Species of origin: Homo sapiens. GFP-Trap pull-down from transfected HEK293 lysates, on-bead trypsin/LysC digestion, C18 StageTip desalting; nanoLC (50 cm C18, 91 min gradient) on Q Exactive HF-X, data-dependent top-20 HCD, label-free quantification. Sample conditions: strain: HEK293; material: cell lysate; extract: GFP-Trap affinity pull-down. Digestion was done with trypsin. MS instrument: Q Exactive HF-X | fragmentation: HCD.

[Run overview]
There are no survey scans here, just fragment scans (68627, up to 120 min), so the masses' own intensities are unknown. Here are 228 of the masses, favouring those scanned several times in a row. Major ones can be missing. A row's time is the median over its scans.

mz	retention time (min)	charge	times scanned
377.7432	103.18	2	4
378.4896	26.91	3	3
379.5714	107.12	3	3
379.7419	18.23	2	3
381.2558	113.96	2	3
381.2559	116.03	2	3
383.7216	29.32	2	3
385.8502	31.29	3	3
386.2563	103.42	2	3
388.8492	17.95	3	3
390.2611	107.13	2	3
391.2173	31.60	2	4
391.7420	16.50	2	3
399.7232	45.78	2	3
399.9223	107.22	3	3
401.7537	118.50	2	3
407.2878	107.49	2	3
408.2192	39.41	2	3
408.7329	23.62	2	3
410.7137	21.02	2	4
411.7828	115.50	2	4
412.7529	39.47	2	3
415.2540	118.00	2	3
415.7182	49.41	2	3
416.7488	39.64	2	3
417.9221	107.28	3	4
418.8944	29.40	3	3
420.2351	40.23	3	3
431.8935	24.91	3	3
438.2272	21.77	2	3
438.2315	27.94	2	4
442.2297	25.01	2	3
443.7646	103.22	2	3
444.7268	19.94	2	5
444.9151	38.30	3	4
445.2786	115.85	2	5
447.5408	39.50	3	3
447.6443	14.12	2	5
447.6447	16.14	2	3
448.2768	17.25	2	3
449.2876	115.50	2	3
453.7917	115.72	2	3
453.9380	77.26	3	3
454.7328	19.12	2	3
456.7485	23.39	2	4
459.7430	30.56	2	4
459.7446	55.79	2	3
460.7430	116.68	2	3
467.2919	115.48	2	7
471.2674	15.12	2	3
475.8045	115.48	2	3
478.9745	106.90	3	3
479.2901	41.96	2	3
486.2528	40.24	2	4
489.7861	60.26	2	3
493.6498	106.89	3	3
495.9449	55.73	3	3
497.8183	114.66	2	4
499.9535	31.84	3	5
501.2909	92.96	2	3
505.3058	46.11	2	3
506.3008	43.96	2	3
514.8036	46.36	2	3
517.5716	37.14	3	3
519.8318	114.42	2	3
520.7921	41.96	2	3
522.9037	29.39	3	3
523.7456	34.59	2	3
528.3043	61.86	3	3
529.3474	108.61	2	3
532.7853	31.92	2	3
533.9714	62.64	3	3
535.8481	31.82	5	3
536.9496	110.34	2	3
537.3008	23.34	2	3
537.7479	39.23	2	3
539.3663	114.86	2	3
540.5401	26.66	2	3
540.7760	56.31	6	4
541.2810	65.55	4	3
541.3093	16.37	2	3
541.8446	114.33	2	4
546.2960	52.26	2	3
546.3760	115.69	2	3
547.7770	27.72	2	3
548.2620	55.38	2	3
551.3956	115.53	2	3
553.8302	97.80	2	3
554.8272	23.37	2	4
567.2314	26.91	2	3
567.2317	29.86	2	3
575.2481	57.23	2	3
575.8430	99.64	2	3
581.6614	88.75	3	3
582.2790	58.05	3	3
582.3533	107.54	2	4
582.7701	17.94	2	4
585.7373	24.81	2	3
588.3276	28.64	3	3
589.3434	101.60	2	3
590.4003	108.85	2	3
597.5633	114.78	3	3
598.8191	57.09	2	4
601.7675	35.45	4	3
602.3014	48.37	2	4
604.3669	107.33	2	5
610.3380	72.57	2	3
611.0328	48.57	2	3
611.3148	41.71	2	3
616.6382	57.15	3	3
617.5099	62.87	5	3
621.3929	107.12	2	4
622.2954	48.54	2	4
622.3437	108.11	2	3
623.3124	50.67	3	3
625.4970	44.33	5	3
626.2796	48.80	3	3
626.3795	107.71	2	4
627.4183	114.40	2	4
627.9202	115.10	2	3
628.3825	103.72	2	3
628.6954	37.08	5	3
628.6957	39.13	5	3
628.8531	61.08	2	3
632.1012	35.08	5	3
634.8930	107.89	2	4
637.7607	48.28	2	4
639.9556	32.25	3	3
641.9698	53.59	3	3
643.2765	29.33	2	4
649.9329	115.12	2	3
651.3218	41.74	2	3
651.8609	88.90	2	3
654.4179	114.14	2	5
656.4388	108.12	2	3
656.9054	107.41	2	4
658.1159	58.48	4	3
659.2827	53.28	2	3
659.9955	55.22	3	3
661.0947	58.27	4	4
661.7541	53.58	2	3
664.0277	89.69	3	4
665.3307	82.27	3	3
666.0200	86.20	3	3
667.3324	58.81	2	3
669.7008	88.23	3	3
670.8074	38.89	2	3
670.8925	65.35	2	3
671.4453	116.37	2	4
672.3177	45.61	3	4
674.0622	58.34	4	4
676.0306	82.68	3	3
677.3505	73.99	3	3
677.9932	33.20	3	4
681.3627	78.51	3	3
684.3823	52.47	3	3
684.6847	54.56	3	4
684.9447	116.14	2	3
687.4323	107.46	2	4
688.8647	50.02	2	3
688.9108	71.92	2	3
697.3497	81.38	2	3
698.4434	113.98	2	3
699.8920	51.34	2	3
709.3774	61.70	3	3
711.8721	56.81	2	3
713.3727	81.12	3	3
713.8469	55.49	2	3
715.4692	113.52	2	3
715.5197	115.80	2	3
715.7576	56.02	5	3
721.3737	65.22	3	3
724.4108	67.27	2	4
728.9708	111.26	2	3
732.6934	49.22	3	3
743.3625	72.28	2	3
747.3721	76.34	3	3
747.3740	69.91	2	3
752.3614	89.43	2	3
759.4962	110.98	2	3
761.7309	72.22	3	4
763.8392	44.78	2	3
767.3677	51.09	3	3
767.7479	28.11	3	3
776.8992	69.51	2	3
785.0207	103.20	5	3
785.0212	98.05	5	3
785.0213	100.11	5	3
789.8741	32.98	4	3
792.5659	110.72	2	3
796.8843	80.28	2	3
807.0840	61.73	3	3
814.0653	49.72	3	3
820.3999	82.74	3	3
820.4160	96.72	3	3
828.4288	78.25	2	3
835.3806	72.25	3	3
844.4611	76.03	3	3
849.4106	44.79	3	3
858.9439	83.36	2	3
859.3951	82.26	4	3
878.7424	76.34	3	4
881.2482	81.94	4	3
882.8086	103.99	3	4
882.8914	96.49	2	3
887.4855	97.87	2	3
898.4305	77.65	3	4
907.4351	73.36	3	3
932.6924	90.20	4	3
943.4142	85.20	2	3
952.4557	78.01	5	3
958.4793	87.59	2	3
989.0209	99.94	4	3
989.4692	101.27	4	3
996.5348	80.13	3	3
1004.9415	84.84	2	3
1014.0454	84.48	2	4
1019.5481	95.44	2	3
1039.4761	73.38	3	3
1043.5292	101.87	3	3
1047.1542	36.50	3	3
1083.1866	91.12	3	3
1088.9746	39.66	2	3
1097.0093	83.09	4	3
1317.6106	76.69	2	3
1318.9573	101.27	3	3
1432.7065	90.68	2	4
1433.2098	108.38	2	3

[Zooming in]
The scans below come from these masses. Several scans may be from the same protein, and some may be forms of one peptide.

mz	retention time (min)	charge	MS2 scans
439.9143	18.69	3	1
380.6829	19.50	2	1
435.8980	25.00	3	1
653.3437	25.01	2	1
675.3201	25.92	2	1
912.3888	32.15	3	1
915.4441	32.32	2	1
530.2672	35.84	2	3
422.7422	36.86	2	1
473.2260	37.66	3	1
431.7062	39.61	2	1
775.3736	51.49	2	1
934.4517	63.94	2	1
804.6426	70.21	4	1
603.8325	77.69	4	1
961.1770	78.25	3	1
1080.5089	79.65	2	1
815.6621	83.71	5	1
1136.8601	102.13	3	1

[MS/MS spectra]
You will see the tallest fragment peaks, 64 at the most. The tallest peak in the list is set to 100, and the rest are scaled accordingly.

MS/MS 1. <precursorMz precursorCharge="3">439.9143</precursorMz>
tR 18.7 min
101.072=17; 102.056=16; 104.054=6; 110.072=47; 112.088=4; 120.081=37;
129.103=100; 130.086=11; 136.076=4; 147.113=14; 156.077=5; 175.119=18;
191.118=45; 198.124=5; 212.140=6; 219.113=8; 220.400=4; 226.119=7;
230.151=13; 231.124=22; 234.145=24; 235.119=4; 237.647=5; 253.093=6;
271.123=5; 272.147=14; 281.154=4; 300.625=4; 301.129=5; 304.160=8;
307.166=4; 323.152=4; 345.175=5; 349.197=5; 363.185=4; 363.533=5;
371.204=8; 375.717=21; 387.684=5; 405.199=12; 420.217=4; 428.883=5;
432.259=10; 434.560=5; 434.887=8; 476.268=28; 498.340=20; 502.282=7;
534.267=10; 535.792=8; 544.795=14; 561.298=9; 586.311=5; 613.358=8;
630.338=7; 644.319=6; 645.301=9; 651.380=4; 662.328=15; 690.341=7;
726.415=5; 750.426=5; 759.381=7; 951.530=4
Suggested sequence: TKHPQLHIESK
Match confidence: 99%
Annotation:
| m/z | ion |
|---|---|
| 147.113 | y1 |
| 234.145 | y2 |
| 363.185 | y3 |
| 476.268 | y4 |
| 307.166 | y5++ |
| 726.415 | y6 |
| 951.530 | y8 |
| 544.795 | y9++ |
| 363.533 | y9+++ |
| 230.151 | b2 |
| 586.311 | b10++ |
| 129.103 | y1-H2O |
| 130.086 | y1-NH3 |
| 345.175 | y3-H2O |
| 535.792 | y9-H2O++ |
| 212.140 | b2-H2O |
| 349.197 | b3-H2O |
| 101.072 | imm(Q) |
| 102.056 | imm(E) |
| 110.072 | imm(H) |
Looks chimeric with: MRLTQEEKER [z=3] - y1 175.119, y2 304.160, y3 432.259, b4 502.282, y4 561.298, b5 630.338, y5 690.341, b6 759.381

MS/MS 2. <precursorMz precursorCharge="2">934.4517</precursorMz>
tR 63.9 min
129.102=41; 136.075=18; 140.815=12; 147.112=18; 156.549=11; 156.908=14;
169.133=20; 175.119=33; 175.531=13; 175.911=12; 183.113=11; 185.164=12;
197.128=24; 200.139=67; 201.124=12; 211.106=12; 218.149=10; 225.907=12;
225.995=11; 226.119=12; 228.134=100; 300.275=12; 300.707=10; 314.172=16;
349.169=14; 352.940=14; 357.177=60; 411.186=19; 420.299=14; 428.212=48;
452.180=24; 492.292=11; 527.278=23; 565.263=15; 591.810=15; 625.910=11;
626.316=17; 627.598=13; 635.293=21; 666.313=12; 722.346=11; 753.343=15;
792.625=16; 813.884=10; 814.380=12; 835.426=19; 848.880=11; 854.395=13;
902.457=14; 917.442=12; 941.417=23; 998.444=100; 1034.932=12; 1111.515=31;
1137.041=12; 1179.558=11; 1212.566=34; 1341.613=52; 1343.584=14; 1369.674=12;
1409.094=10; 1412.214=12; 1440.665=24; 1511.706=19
Suggested sequence: NLEAVETLGSTSTICSDK
Match confidence: 99%
Annotation:
| m/z | ion |
|---|---|
| 147.112 | y1 |
| 349.169 | y3 |
| 452.180 | y4 |
| 565.263 | y5 |
| 666.313 | y6 |
| 753.343 | y7 |
| 854.395 | y8 |
| 941.417 | y9 |
| 998.444 | y10 |
| 1111.515 | y11 |
| 1212.566 | y12 |
| 1341.613 | y13 |
| 1440.665 | y14 |
| 1511.706 | y15 |
| 228.134 | b2 |
| 357.177 | b3 |
| 428.212 | b4 |
| 527.278 | b5 |
| 129.102 | y1-H2O |
| 211.106 | b2-NH3 |
| 411.186 | b4-NH3 |
| 200.139 | a2 |
| 314.172 | int(LEA) |

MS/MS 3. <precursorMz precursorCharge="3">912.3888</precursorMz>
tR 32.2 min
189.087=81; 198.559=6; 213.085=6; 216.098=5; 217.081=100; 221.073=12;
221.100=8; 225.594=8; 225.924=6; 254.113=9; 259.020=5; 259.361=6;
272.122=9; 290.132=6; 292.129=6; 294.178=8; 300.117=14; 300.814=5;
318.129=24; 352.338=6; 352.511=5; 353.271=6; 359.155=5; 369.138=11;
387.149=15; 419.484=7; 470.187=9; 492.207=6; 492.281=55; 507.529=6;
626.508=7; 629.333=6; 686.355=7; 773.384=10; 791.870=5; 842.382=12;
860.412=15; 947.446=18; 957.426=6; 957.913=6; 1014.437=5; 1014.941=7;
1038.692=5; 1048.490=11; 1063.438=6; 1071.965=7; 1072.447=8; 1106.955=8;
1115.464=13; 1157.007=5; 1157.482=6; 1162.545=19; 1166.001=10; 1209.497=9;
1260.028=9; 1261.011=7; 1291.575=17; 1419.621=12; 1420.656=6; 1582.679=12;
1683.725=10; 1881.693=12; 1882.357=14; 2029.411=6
Suggested sequence: SETSTSDNTETYQENTSSSGHPTFK
Match confidence: 99%
Annotation:
| m/z | ion |
|---|---|
| 294.178 | y2 |
| 492.281 | y4 |
| 629.333 | y5 |
| 686.355 | y6 |
| 773.384 | y7 |
| 860.412 | y8 |
| 947.446 | y9 |
| 1048.490 | y10 |
| 1162.545 | y11 |
| 1291.575 | y12 |
| 1419.621 | y13 |
| 1582.679 | y14 |
| 791.870 | y14++ |
| 1683.725 | y15 |
| 842.382 | y15++ |
| 957.426 | y17++ |
| 1014.437 | y18++ |
| 1071.965 | y19++ |
| 1115.464 | y20++ |
| 1166.001 | y21++ |
| 1209.497 | y22++ |
| 1260.028 | y23++ |
| 217.081 | b2 |
| 318.129 | b3 |
| 1063.438 | y19-NH3++ |
| 1106.955 | y20-NH3++ |
| 1157.007 | y21-H2O++ |
| 1157.482 | y21-NH3++ |
| 300.117 | b3-H2O |
| 387.149 | b4-H2O |
| 189.087 | a2 |
| 290.132 | a3 |
| 1014.941 | y18++ M+1 |

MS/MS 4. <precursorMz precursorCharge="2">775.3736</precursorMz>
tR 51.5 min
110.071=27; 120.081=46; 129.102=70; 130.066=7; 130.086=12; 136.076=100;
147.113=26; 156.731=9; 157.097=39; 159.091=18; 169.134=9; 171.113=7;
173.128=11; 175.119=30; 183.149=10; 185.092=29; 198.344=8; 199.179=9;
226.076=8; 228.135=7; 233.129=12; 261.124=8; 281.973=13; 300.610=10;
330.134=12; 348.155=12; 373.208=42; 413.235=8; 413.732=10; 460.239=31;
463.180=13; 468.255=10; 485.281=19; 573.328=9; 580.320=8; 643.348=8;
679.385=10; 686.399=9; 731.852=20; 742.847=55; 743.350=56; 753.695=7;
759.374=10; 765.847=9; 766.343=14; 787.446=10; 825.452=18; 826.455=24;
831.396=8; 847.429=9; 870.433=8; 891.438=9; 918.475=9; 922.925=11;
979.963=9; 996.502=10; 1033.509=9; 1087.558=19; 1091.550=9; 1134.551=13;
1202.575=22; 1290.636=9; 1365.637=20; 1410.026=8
Suggested sequence: SPYDGNETLLSPEK
Match confidence: 99%
Annotation:
| m/z | ion |
|---|---|
| 147.113 | y1 |
| 373.208 | y3 |
| 460.239 | y4 |
| 573.328 | y5 |
| 686.399 | y6 |
| 787.446 | y7 |
| 1087.558 | y10 |
| 1202.575 | y11 |
| 1365.637 | y12 |
| 731.852 | y13++ |
| 185.092 | b2 |
| 348.155 | b3 |
| 463.180 | b4 |
| 129.102 | y1-H2O |
| 130.086 | y1-NH3 |
| 157.097 | a2 |
| 136.076 | imm(Y) |

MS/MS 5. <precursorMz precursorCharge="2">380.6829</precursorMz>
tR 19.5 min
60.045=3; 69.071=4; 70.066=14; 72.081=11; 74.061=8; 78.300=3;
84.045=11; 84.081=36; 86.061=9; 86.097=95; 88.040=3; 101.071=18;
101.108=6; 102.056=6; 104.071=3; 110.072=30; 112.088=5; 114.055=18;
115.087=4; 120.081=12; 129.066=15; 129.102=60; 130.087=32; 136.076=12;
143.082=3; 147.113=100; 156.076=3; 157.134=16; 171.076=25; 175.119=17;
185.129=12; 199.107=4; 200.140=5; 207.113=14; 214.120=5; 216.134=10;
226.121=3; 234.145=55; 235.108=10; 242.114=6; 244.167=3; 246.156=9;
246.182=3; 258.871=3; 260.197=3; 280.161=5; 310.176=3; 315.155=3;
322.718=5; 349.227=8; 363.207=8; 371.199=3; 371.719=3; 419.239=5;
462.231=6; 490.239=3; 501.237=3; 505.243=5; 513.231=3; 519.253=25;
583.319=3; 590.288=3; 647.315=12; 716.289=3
Suggested sequence: (+42.01)-AGAGSEAR
Match confidence: 99%
Annotation:
| m/z | ion |
|---|---|
| 175.119 | y1 |
| 246.156 | y2 |
| 462.231 | y4 |
| 519.253 | y5 |
| 590.288 | y6 |
| 647.315 | y7 |
| 114.055 | b1 |
| 171.076 | b2 |
| 242.114 | b3 |
| 501.237 | y5-H2O |
| 315.155 | y7-H2O++ |
| 86.061 | a1 |
| 143.082 | a2 |
| 214.120 | a3 |
| 60.045 | imm(S) |
| 84.045 | imm(E-H2O) |
| 102.056 | imm(E) |
| 112.088 | imm(R-NH3) |

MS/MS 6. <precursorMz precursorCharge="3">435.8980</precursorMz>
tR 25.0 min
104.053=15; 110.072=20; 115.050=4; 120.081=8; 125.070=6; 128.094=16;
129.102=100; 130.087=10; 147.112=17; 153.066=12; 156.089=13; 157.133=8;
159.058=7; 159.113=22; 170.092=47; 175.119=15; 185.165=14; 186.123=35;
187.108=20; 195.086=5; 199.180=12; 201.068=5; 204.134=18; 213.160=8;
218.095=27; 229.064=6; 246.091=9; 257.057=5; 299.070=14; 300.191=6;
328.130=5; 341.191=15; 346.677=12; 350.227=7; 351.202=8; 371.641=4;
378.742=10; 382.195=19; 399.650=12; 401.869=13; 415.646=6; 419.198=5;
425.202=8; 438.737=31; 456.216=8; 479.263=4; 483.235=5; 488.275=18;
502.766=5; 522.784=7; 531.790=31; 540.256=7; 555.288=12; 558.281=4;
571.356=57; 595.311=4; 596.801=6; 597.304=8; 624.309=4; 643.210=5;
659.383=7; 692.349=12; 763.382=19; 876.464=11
Suggested sequence: NICVLAHVDHGK
Match confidence: 90%
Annotation:
| m/z | ion |
|---|---|
| 147.112 | y1 |
| 204.134 | y2 |
| 341.191 | y3 |
| 456.216 | y4 |
| 555.288 | y5 |
| 692.349 | y6 |
| 346.677 | y6++ |
| 763.382 | y7 |
| 382.195 | y7++ |
| 876.464 | y8 |
| 438.737 | y8++ |
| 488.275 | y9++ |
| 129.102 | y1-H2O |
| 130.087 | y1-NH3 |
| 186.123 | y2-H2O |
| 187.108 | y2-NH3 |
| 479.263 | y9-H2O++ |
| 597.304 | b6-NH3 |
| 110.072 | imm(H) |

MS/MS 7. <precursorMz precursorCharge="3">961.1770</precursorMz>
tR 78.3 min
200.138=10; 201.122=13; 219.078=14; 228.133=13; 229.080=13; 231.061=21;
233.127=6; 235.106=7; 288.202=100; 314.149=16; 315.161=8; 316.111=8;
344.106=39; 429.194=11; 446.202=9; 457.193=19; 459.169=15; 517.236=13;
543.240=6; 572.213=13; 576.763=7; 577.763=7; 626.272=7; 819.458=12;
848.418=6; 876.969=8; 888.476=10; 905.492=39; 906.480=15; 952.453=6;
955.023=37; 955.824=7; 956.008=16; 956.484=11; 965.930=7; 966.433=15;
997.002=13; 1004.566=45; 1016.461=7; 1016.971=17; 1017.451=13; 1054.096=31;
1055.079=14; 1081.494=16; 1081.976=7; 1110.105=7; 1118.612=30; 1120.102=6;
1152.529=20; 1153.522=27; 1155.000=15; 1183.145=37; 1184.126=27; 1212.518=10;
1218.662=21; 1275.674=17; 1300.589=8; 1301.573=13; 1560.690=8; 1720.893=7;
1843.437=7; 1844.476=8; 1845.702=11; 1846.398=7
Suggested sequence: MSINAEEVVVGDLVEVKGGDRIPADLR
Match confidence: 90%
Annotation:
| m/z | ion |
|---|---|
| 288.202 | y2 |
| 819.458 | y15++ |
| 876.969 | y16++ |
| 905.492 | y17++ |
| 955.023 | y18++ |
| 1004.566 | y19++ |
| 1054.096 | y20++ |
| 1118.612 | y21++ |
| 1183.145 | y22++ |
| 1218.662 | y23++ |
| 1275.674 | y24++ |
| 888.476 | y25+++ |
| 219.078 | b2 |
| 446.202 | b4 |
| 517.236 | b5 |
| 1110.105 | y21-NH3++ |
| 314.149 | b3-H2O |
| 200.138 | int(IN-CO) |
| 201.122 | int(SI) |
| 228.133 | int(IN) |
| 429.194 | int(AEEV) |

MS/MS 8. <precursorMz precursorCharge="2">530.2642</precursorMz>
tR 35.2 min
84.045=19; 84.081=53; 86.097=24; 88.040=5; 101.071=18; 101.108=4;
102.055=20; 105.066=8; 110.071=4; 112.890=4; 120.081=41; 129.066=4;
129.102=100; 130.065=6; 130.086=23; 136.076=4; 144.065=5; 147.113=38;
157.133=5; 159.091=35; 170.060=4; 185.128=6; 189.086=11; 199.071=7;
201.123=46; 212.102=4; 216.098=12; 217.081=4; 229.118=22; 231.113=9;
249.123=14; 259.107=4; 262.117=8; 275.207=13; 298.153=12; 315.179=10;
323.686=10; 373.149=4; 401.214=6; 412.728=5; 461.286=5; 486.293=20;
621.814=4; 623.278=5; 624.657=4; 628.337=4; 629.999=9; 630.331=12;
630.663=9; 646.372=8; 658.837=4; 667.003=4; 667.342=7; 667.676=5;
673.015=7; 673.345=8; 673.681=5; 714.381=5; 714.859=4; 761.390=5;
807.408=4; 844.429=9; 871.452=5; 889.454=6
Suggested sequence: SQCLQVPER
Match confidence: 90%
Annotation:
| m/z | ion |
|---|---|
| 401.214 | y3 |
| 628.337 | y5 |
| 844.429 | y7 |
| 216.098 | b2 |
| 199.071 | b2-NH3 |
| 84.045 | imm(E-H2O) |
| 86.097 | imm(L/I) |
| 101.071 | imm(Q) |
| 102.055 | imm(E) |

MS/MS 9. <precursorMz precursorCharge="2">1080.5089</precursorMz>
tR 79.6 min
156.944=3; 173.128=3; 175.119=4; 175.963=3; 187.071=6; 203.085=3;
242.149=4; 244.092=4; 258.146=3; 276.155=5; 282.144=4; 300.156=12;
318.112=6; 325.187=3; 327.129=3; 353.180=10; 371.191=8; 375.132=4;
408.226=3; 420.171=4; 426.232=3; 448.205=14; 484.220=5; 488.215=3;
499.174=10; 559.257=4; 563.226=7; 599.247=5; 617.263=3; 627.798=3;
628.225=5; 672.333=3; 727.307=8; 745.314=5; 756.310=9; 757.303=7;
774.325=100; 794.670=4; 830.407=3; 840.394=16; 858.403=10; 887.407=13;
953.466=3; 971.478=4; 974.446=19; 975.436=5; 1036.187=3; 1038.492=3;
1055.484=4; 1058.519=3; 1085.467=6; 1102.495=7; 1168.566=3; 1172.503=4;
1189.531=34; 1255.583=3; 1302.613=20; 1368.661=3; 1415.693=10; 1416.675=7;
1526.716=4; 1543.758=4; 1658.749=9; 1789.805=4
Suggested sequence: EGIAMDQLLSQSLPNDGDEK
Match confidence: 99%
Annotation:
| m/z | ion |
|---|---|
| 276.155 | y2 |
| 448.205 | y4 |
| 563.226 | y5 |
| 774.325 | y7 |
| 887.407 | y8 |
| 974.446 | y9 |
| 1102.495 | y10 |
| 1189.531 | y11 |
| 1302.613 | y12 |
| 1415.693 | y13 |
| 1543.758 | y14 |
| 1789.805 | y16 |
| 187.071 | b2 |
| 300.156 | b3 |
| 371.191 | b4 |
| 617.263 | b6 |
| 745.314 | b7 |
| 858.403 | b8 |
| 971.478 | b9 |
| 1058.519 | b10 |
| 258.146 | y2-H2O |
| 756.310 | y7-H2O |
| 757.303 | y7-NH3 |
| 1085.467 | y10-NH3 |
| 1172.503 | y11-NH3 |
| 1526.716 | y14-NH3 |
| 282.144 | b3-H2O |
| 353.180 | b4-H2O |
| 484.220 | b5-H2O |
| 599.247 | b6-H2O |
| 727.307 | b7-H2O |
| 840.394 | b8-H2O |
| 953.466 | b9-H2O |
| 1168.566 | b11-H2O |
| 1255.583 | b12-H2O |
| 1368.661 | b13-H2O |
| 830.407 | a8 |
| 203.085 | int(AM) |
| 242.149 | int(QL) |
| 244.092 | int(DQ) |
| 318.112 | int(AMD) |
| 325.187 | int(LPN) |
| 327.129 | int(PND) |
| 375.132 | int(MDQ) |
| 426.232 | int(QSLP) |
| 488.215 | int(MDQL) |
| 499.174 | int(PNDGD) |

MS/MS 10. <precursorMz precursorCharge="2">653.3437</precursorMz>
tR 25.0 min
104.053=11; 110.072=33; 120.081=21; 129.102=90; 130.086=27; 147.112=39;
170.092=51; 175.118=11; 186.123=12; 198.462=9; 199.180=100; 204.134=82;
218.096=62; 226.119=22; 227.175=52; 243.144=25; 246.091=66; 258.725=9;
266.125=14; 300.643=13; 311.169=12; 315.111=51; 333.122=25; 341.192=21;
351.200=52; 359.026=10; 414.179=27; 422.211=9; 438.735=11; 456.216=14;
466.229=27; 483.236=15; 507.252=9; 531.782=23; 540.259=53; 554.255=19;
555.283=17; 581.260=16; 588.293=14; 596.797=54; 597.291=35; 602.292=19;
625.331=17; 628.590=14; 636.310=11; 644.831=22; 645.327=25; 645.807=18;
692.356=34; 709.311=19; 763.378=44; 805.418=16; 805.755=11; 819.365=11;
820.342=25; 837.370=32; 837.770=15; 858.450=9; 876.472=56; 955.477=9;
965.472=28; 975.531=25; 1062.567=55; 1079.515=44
Same neutral mass as scan 6, at another charge and at about the same time. The peaks in common include scan 6's y2, y3, y4, y5, y6, y7, y8 and y8++.
Suggested sequence: NICVLAHVDHGK
Match confidence: 90%
Annotation:
| m/z | ion |
|---|---|
| 147.112 | y1 |
| 204.134 | y2 |
| 341.192 | y3 |
| 456.216 | y4 |
| 555.283 | y5 |
| 692.356 | y6 |
| 763.378 | y7 |
| 876.472 | y8 |
| 438.735 | y8++ |
| 975.531 | y9 |
| 965.472 | b9 |
| 483.236 | b9++ |
| 129.102 | y1-H2O |
| 130.086 | y1-NH3 |
| 186.123 | y2-H2O |
| 858.450 | y8-H2O |
| 597.291 | b6-NH3 |
| 644.831 | prec-NH3++ |
| 110.072 | imm(H) |
| 645.327 | prec-NH3++ M+1 |
Looks chimeric with: ILNKQQDDFGK [z=2] - b2 227.175, y3 351.200, y4 466.229, y6 709.311, y7 837.370, b8 955.477

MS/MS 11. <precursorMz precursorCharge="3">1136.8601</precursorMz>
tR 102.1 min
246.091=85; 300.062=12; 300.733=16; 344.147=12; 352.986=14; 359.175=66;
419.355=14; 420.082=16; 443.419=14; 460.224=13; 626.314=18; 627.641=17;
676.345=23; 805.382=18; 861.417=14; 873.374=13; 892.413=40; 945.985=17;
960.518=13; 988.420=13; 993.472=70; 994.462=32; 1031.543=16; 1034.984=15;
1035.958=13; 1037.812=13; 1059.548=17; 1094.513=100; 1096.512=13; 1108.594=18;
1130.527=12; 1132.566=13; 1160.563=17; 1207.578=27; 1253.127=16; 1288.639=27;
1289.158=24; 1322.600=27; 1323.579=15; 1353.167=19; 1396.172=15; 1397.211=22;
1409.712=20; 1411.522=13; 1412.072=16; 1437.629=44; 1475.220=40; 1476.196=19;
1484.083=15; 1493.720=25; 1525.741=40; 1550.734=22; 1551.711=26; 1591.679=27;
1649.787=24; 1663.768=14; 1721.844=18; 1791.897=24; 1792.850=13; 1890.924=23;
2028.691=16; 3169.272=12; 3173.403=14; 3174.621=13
Suggested sequence: not identified

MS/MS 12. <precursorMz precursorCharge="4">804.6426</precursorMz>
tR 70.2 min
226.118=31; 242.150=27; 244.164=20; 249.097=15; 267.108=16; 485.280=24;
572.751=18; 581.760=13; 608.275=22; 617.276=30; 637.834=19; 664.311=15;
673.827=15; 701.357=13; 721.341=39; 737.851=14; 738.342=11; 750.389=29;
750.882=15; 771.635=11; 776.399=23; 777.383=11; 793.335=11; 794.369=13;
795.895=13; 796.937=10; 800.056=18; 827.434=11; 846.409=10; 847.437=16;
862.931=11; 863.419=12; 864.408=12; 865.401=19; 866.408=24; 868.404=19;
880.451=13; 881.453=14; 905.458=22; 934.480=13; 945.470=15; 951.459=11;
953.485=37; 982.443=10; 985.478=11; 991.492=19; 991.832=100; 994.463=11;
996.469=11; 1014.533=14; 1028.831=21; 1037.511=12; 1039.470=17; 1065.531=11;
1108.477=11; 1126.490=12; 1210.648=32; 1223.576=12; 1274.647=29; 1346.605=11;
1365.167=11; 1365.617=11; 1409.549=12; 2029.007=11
Suggested sequence: EHSSLGHADLDALQQNPQPLIFHM(+15.99)EMLK
Match confidence: 50%
Close rivals: EHSSLGHADLDALQQNPQPLIFHMEM(+15.99)LK (confidence 35%)
Same sequence; the site is what is uncertain.
Annotation (first sequence):
| m/z | ion |
|---|---|
| 1274.647 | y10 |
| 637.834 | y10++ |
| 750.389 | y12++ |
| 267.108 | b2 |
| 581.760 | b11++ |
| 617.276 | b12++ |
| 673.827 | b13++ |
| 737.851 | b14++ |
| 862.931 | y14-NH3++ |
| 249.097 | b2-H2O |
| 572.751 | b11-H2O++ |
| 608.275 | b12-H2O++ |

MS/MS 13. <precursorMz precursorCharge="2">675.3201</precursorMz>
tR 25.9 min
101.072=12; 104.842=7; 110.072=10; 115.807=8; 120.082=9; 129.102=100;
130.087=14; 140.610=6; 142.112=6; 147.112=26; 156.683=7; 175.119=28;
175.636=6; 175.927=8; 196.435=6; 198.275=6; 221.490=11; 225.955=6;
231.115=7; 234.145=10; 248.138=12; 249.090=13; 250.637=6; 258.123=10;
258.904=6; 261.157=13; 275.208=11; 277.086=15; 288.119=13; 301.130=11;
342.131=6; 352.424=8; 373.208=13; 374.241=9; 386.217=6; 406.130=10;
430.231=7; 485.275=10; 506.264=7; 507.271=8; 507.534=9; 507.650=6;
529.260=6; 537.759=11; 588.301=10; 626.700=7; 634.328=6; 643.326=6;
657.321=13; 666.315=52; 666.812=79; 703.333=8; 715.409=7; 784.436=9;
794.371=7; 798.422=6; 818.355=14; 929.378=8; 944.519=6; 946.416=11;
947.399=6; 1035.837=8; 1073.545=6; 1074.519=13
Suggested sequence: M(+15.99)EETQNVQLNK
Match confidence: 99%
Annotation:
| m/z | ion |
|---|---|
| 147.112 | y1 |
| 261.157 | y2 |
| 374.241 | y3 |
| 715.409 | y6 |
| 944.519 | y8 |
| 1073.545 | y9 |
| 277.086 | b2 |
| 406.130 | b3 |
| 129.102 | y1-H2O |
| 130.087 | y1-NH3 |
| 485.275 | y4-NH3 |
| 342.131 | b3-CH4SO |
| 249.090 | a2 |
| 643.326 | prec-CH4SO++ |
| 666.315 | prec-H2O++ |
| 666.812 | prec-NH3++ |
| 101.072 | imm(Q) |

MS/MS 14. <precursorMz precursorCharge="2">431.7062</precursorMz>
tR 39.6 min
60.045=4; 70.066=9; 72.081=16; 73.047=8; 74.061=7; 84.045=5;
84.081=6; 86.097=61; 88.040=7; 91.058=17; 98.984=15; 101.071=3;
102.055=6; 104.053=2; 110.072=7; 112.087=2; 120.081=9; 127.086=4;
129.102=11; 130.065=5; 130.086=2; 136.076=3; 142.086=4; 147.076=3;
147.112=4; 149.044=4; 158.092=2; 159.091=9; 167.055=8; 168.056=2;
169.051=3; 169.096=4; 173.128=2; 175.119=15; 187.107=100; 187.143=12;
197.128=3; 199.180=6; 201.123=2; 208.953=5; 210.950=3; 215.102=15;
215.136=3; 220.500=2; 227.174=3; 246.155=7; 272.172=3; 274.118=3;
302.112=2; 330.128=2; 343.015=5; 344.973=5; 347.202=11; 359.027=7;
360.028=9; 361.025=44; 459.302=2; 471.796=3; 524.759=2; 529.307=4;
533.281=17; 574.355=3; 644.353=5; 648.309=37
Suggested sequence: DVDWTAR
Match confidence: 99%
Annotation:
| m/z | ion |
|---|---|
| 175.119 | y1 |
| 246.155 | y2 |
| 347.202 | y3 |
| 533.281 | y4 |
| 648.309 | y5 |
| 215.102 | b2 |
| 330.128 | b3 |
| 158.092 | y1-NH3 |
| 88.040 | a1 |
| 187.107 | a2 |
| 72.081 | imm(V) |
| 74.061 | imm(T) |
| 112.087 | imm(R-NH3) |
| 159.091 | imm(W) |

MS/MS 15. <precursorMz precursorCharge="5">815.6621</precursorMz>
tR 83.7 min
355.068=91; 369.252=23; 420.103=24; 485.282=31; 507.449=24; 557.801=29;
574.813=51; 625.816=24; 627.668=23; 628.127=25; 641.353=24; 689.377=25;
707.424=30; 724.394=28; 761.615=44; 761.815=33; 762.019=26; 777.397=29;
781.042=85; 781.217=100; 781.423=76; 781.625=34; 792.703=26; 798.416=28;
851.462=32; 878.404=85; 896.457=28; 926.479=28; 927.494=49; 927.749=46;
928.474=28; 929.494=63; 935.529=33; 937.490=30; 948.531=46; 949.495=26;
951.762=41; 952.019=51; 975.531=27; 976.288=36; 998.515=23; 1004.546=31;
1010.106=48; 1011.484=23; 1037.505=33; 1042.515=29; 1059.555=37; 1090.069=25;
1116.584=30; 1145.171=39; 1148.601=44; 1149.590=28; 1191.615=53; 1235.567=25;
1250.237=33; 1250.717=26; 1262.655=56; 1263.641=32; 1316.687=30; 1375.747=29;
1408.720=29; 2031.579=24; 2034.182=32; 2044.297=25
Suggested sequence: GQRLPQALAPLPPRLPELAPTAPLPYPAPEASGPPAVAPR
Match confidence: 60%
Close rivals: anything else (confidence 40%)
Annotation:
| m/z | ion |
|---|---|
| 707.424 | y7 |
| 851.462 | y9 |
| 1148.601 | y12 |
| 574.813 | y12++ |
| 1316.687 | y14 |
| 929.494 | y19++ |
| 935.529 | b9 |
| 1010.106 | b19++ |

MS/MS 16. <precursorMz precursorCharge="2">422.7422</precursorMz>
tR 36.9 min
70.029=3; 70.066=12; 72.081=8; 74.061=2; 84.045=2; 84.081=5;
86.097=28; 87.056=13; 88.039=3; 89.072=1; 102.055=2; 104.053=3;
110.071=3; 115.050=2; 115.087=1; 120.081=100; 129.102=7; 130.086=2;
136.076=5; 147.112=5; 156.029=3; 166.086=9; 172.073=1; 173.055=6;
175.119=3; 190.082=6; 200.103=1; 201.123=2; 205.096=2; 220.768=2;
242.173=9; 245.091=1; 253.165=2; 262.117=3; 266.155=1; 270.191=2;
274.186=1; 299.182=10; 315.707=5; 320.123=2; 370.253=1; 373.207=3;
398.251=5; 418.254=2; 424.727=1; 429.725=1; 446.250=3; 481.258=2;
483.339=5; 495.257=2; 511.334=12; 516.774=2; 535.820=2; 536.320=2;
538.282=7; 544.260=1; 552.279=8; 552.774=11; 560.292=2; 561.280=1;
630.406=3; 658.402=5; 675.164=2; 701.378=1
Suggested sequence: unassigned

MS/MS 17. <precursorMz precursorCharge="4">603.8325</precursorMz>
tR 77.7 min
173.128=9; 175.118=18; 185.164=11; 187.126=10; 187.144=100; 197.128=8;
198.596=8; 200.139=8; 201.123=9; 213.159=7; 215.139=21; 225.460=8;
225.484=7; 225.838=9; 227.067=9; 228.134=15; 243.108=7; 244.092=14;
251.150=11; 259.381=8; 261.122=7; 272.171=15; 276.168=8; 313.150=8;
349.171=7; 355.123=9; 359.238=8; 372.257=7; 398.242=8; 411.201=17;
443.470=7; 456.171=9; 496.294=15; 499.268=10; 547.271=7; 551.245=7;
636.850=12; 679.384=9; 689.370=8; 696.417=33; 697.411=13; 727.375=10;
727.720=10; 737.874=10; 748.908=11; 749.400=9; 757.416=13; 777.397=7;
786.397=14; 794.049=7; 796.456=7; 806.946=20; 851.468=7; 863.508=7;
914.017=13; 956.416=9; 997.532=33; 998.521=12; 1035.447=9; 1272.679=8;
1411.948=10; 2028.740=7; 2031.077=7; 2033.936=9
Suggested sequence: TLQDQTLVQIFKPLTHSLSDK
Match confidence: 90%
Annotation:
| m/z | ion |
|---|---|
| 349.171 | y3 |
| 997.532 | y9 |
| 499.268 | y9++ |
| 1272.679 | y11 |
| 636.850 | y11++ |
| 757.416 | y13++ |
| 806.946 | y14++ |
| 863.508 | y15++ |
| 914.017 | y16++ |
| 215.139 | b2 |
| 748.908 | y13-NH3++ |
| 197.128 | b2-H2O |
| 187.144 | a2 |

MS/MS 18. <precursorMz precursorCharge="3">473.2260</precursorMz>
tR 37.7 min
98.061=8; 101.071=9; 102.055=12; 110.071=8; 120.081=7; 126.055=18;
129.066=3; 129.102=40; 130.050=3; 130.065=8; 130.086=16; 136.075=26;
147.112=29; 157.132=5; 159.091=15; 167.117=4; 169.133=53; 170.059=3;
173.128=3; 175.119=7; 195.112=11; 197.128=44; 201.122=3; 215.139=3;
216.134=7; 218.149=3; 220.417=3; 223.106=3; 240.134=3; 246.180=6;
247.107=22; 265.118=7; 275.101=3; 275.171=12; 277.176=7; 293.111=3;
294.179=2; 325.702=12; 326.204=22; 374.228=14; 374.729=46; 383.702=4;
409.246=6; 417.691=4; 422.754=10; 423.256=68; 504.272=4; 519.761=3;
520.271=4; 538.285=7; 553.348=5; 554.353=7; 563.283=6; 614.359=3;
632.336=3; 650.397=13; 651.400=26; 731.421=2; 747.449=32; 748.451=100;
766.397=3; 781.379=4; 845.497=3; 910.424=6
Suggested sequence: EYSKEGWEYVK
Match confidence: 99%
Annotation:
| m/z | ion |
|---|---|
| 147.112 | y1 |
| 246.180 | y2 |
| 409.246 | y3 |
| 538.285 | y4 |
| 781.379 | y6 |
| 910.424 | y7 |
| 519.761 | y8++ |
| 563.283 | y9++ |
| 293.111 | b2 |
| 129.102 | y1-H2O |
| 130.086 | y1-NH3 |
| 520.271 | y4-H2O |
| 275.101 | b2-H2O |
| 102.055 | a1 |
| 265.118 | a2 |
| 136.075 | imm(Y) |
| 159.091 | imm(W) |

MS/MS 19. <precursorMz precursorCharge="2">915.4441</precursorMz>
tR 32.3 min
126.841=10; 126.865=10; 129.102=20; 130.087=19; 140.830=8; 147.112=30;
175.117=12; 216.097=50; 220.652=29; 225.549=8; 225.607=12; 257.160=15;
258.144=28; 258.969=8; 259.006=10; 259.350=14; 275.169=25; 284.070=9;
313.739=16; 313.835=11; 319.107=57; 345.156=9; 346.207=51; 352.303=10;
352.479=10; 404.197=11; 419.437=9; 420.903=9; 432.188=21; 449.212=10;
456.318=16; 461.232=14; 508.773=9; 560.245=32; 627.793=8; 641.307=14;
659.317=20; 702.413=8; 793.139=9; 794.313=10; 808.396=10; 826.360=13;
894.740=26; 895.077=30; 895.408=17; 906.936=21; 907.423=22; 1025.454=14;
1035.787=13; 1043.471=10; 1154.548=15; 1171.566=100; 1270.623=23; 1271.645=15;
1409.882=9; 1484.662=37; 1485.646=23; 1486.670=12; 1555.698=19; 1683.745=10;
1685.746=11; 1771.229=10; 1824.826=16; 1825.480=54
Suggested sequence: SQCLQVPEREAQDAQK
Match confidence: 99%
Annotation:
| m/z | ion |
|---|---|
| 147.112 | y1 |
| 275.169 | y2 |
| 346.207 | y3 |
| 461.232 | y4 |
| 1171.566 | y10 |
| 1270.623 | y11 |
| 216.097 | b2 |
| 319.107 | b3 |
| 432.188 | b4 |
| 560.245 | b5 |
| 659.317 | b6 |
| 1484.662 | b13 |
| 1555.698 | b14 |
| 1683.745 | b15 |
| 129.102 | y1-H2O |
| 130.087 | y1-NH3 |
| 257.160 | y2-H2O |
| 258.144 | y2-NH3 |
| 1154.548 | y10-NH3 |
| 641.307 | b6-H2O |
| 906.936 | prec-NH3++ |
| 345.156 | int(QCL) |

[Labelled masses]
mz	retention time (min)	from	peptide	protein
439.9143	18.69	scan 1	TKHPQLHIESK	CSNK1E (or a close relative)
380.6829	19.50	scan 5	(+42.01)-AGAGSEAR	VPS37B
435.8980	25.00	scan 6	NICVLAHVDHGK	EFL1
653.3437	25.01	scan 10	NICVLAHVDHGK	EFL1
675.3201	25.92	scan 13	M(+15.99)EETQNVQLNK	VPS37B
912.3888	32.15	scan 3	SETSTSDNTETYQENTSSSGHPTFK	RNF138
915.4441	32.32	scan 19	SQCLQVPEREAQDAQK	PDCD2L
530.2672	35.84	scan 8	SQCLQVPER	PDCD2L
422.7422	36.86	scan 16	not assigned	-
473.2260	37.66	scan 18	EYSKEGWEYVK	MICOS13
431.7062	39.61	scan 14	DVDWTAR	PDCD2L
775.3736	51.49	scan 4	SPYDGNETLLSPEK	QTRT1
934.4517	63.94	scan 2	NLEAVETLGSTSTICSDK	ATP1A1 (or a close relative)
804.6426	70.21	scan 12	EHSSLGHADLDALQQNPQPLIFHM(+15.99)EMLK (site uncertain)	AIP
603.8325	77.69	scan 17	TLQDQTLVQIFKPLTHSLSDK	PHF3
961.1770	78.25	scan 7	MSINAEEVVVGDLVEVKGGDRIPADLR	ATP1A1
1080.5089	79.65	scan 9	EGIAMDQLLSQSLPNDGDEK	PDCD2L
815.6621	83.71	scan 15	GQRLPQALAPLPPRLPELAPTAPLPYPAPEASGPPAVAPR (uncertain)	VPS37B, if the peptide is right
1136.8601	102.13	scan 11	not assigned	-

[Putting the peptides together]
- Scans 2 and 7: 2 peptides of Sodium/potassium-transporting ATPase subunit alpha-1 (ATP1A1, P05023). These scans cover residues 178-204 and 360-377 of its 1023 residues. 1 of the peptides could also come from a close relative.
- Scans 5 and 13: 2 peptides of Vacuolar protein sorting-associated protein 37B (VPS37B, Q9H9H4). These scans cover residues 2-9 and 35-45 of its 285 residues. Scan 15 may belong here too.
- Scans 8, 9, 14 and 19: 4 peptides of Programmed cell death protein 2-like (PDCD2L, Q9BRP1). These scans cover residues 98-113, 155-161 and 218-237 of its 358 residues.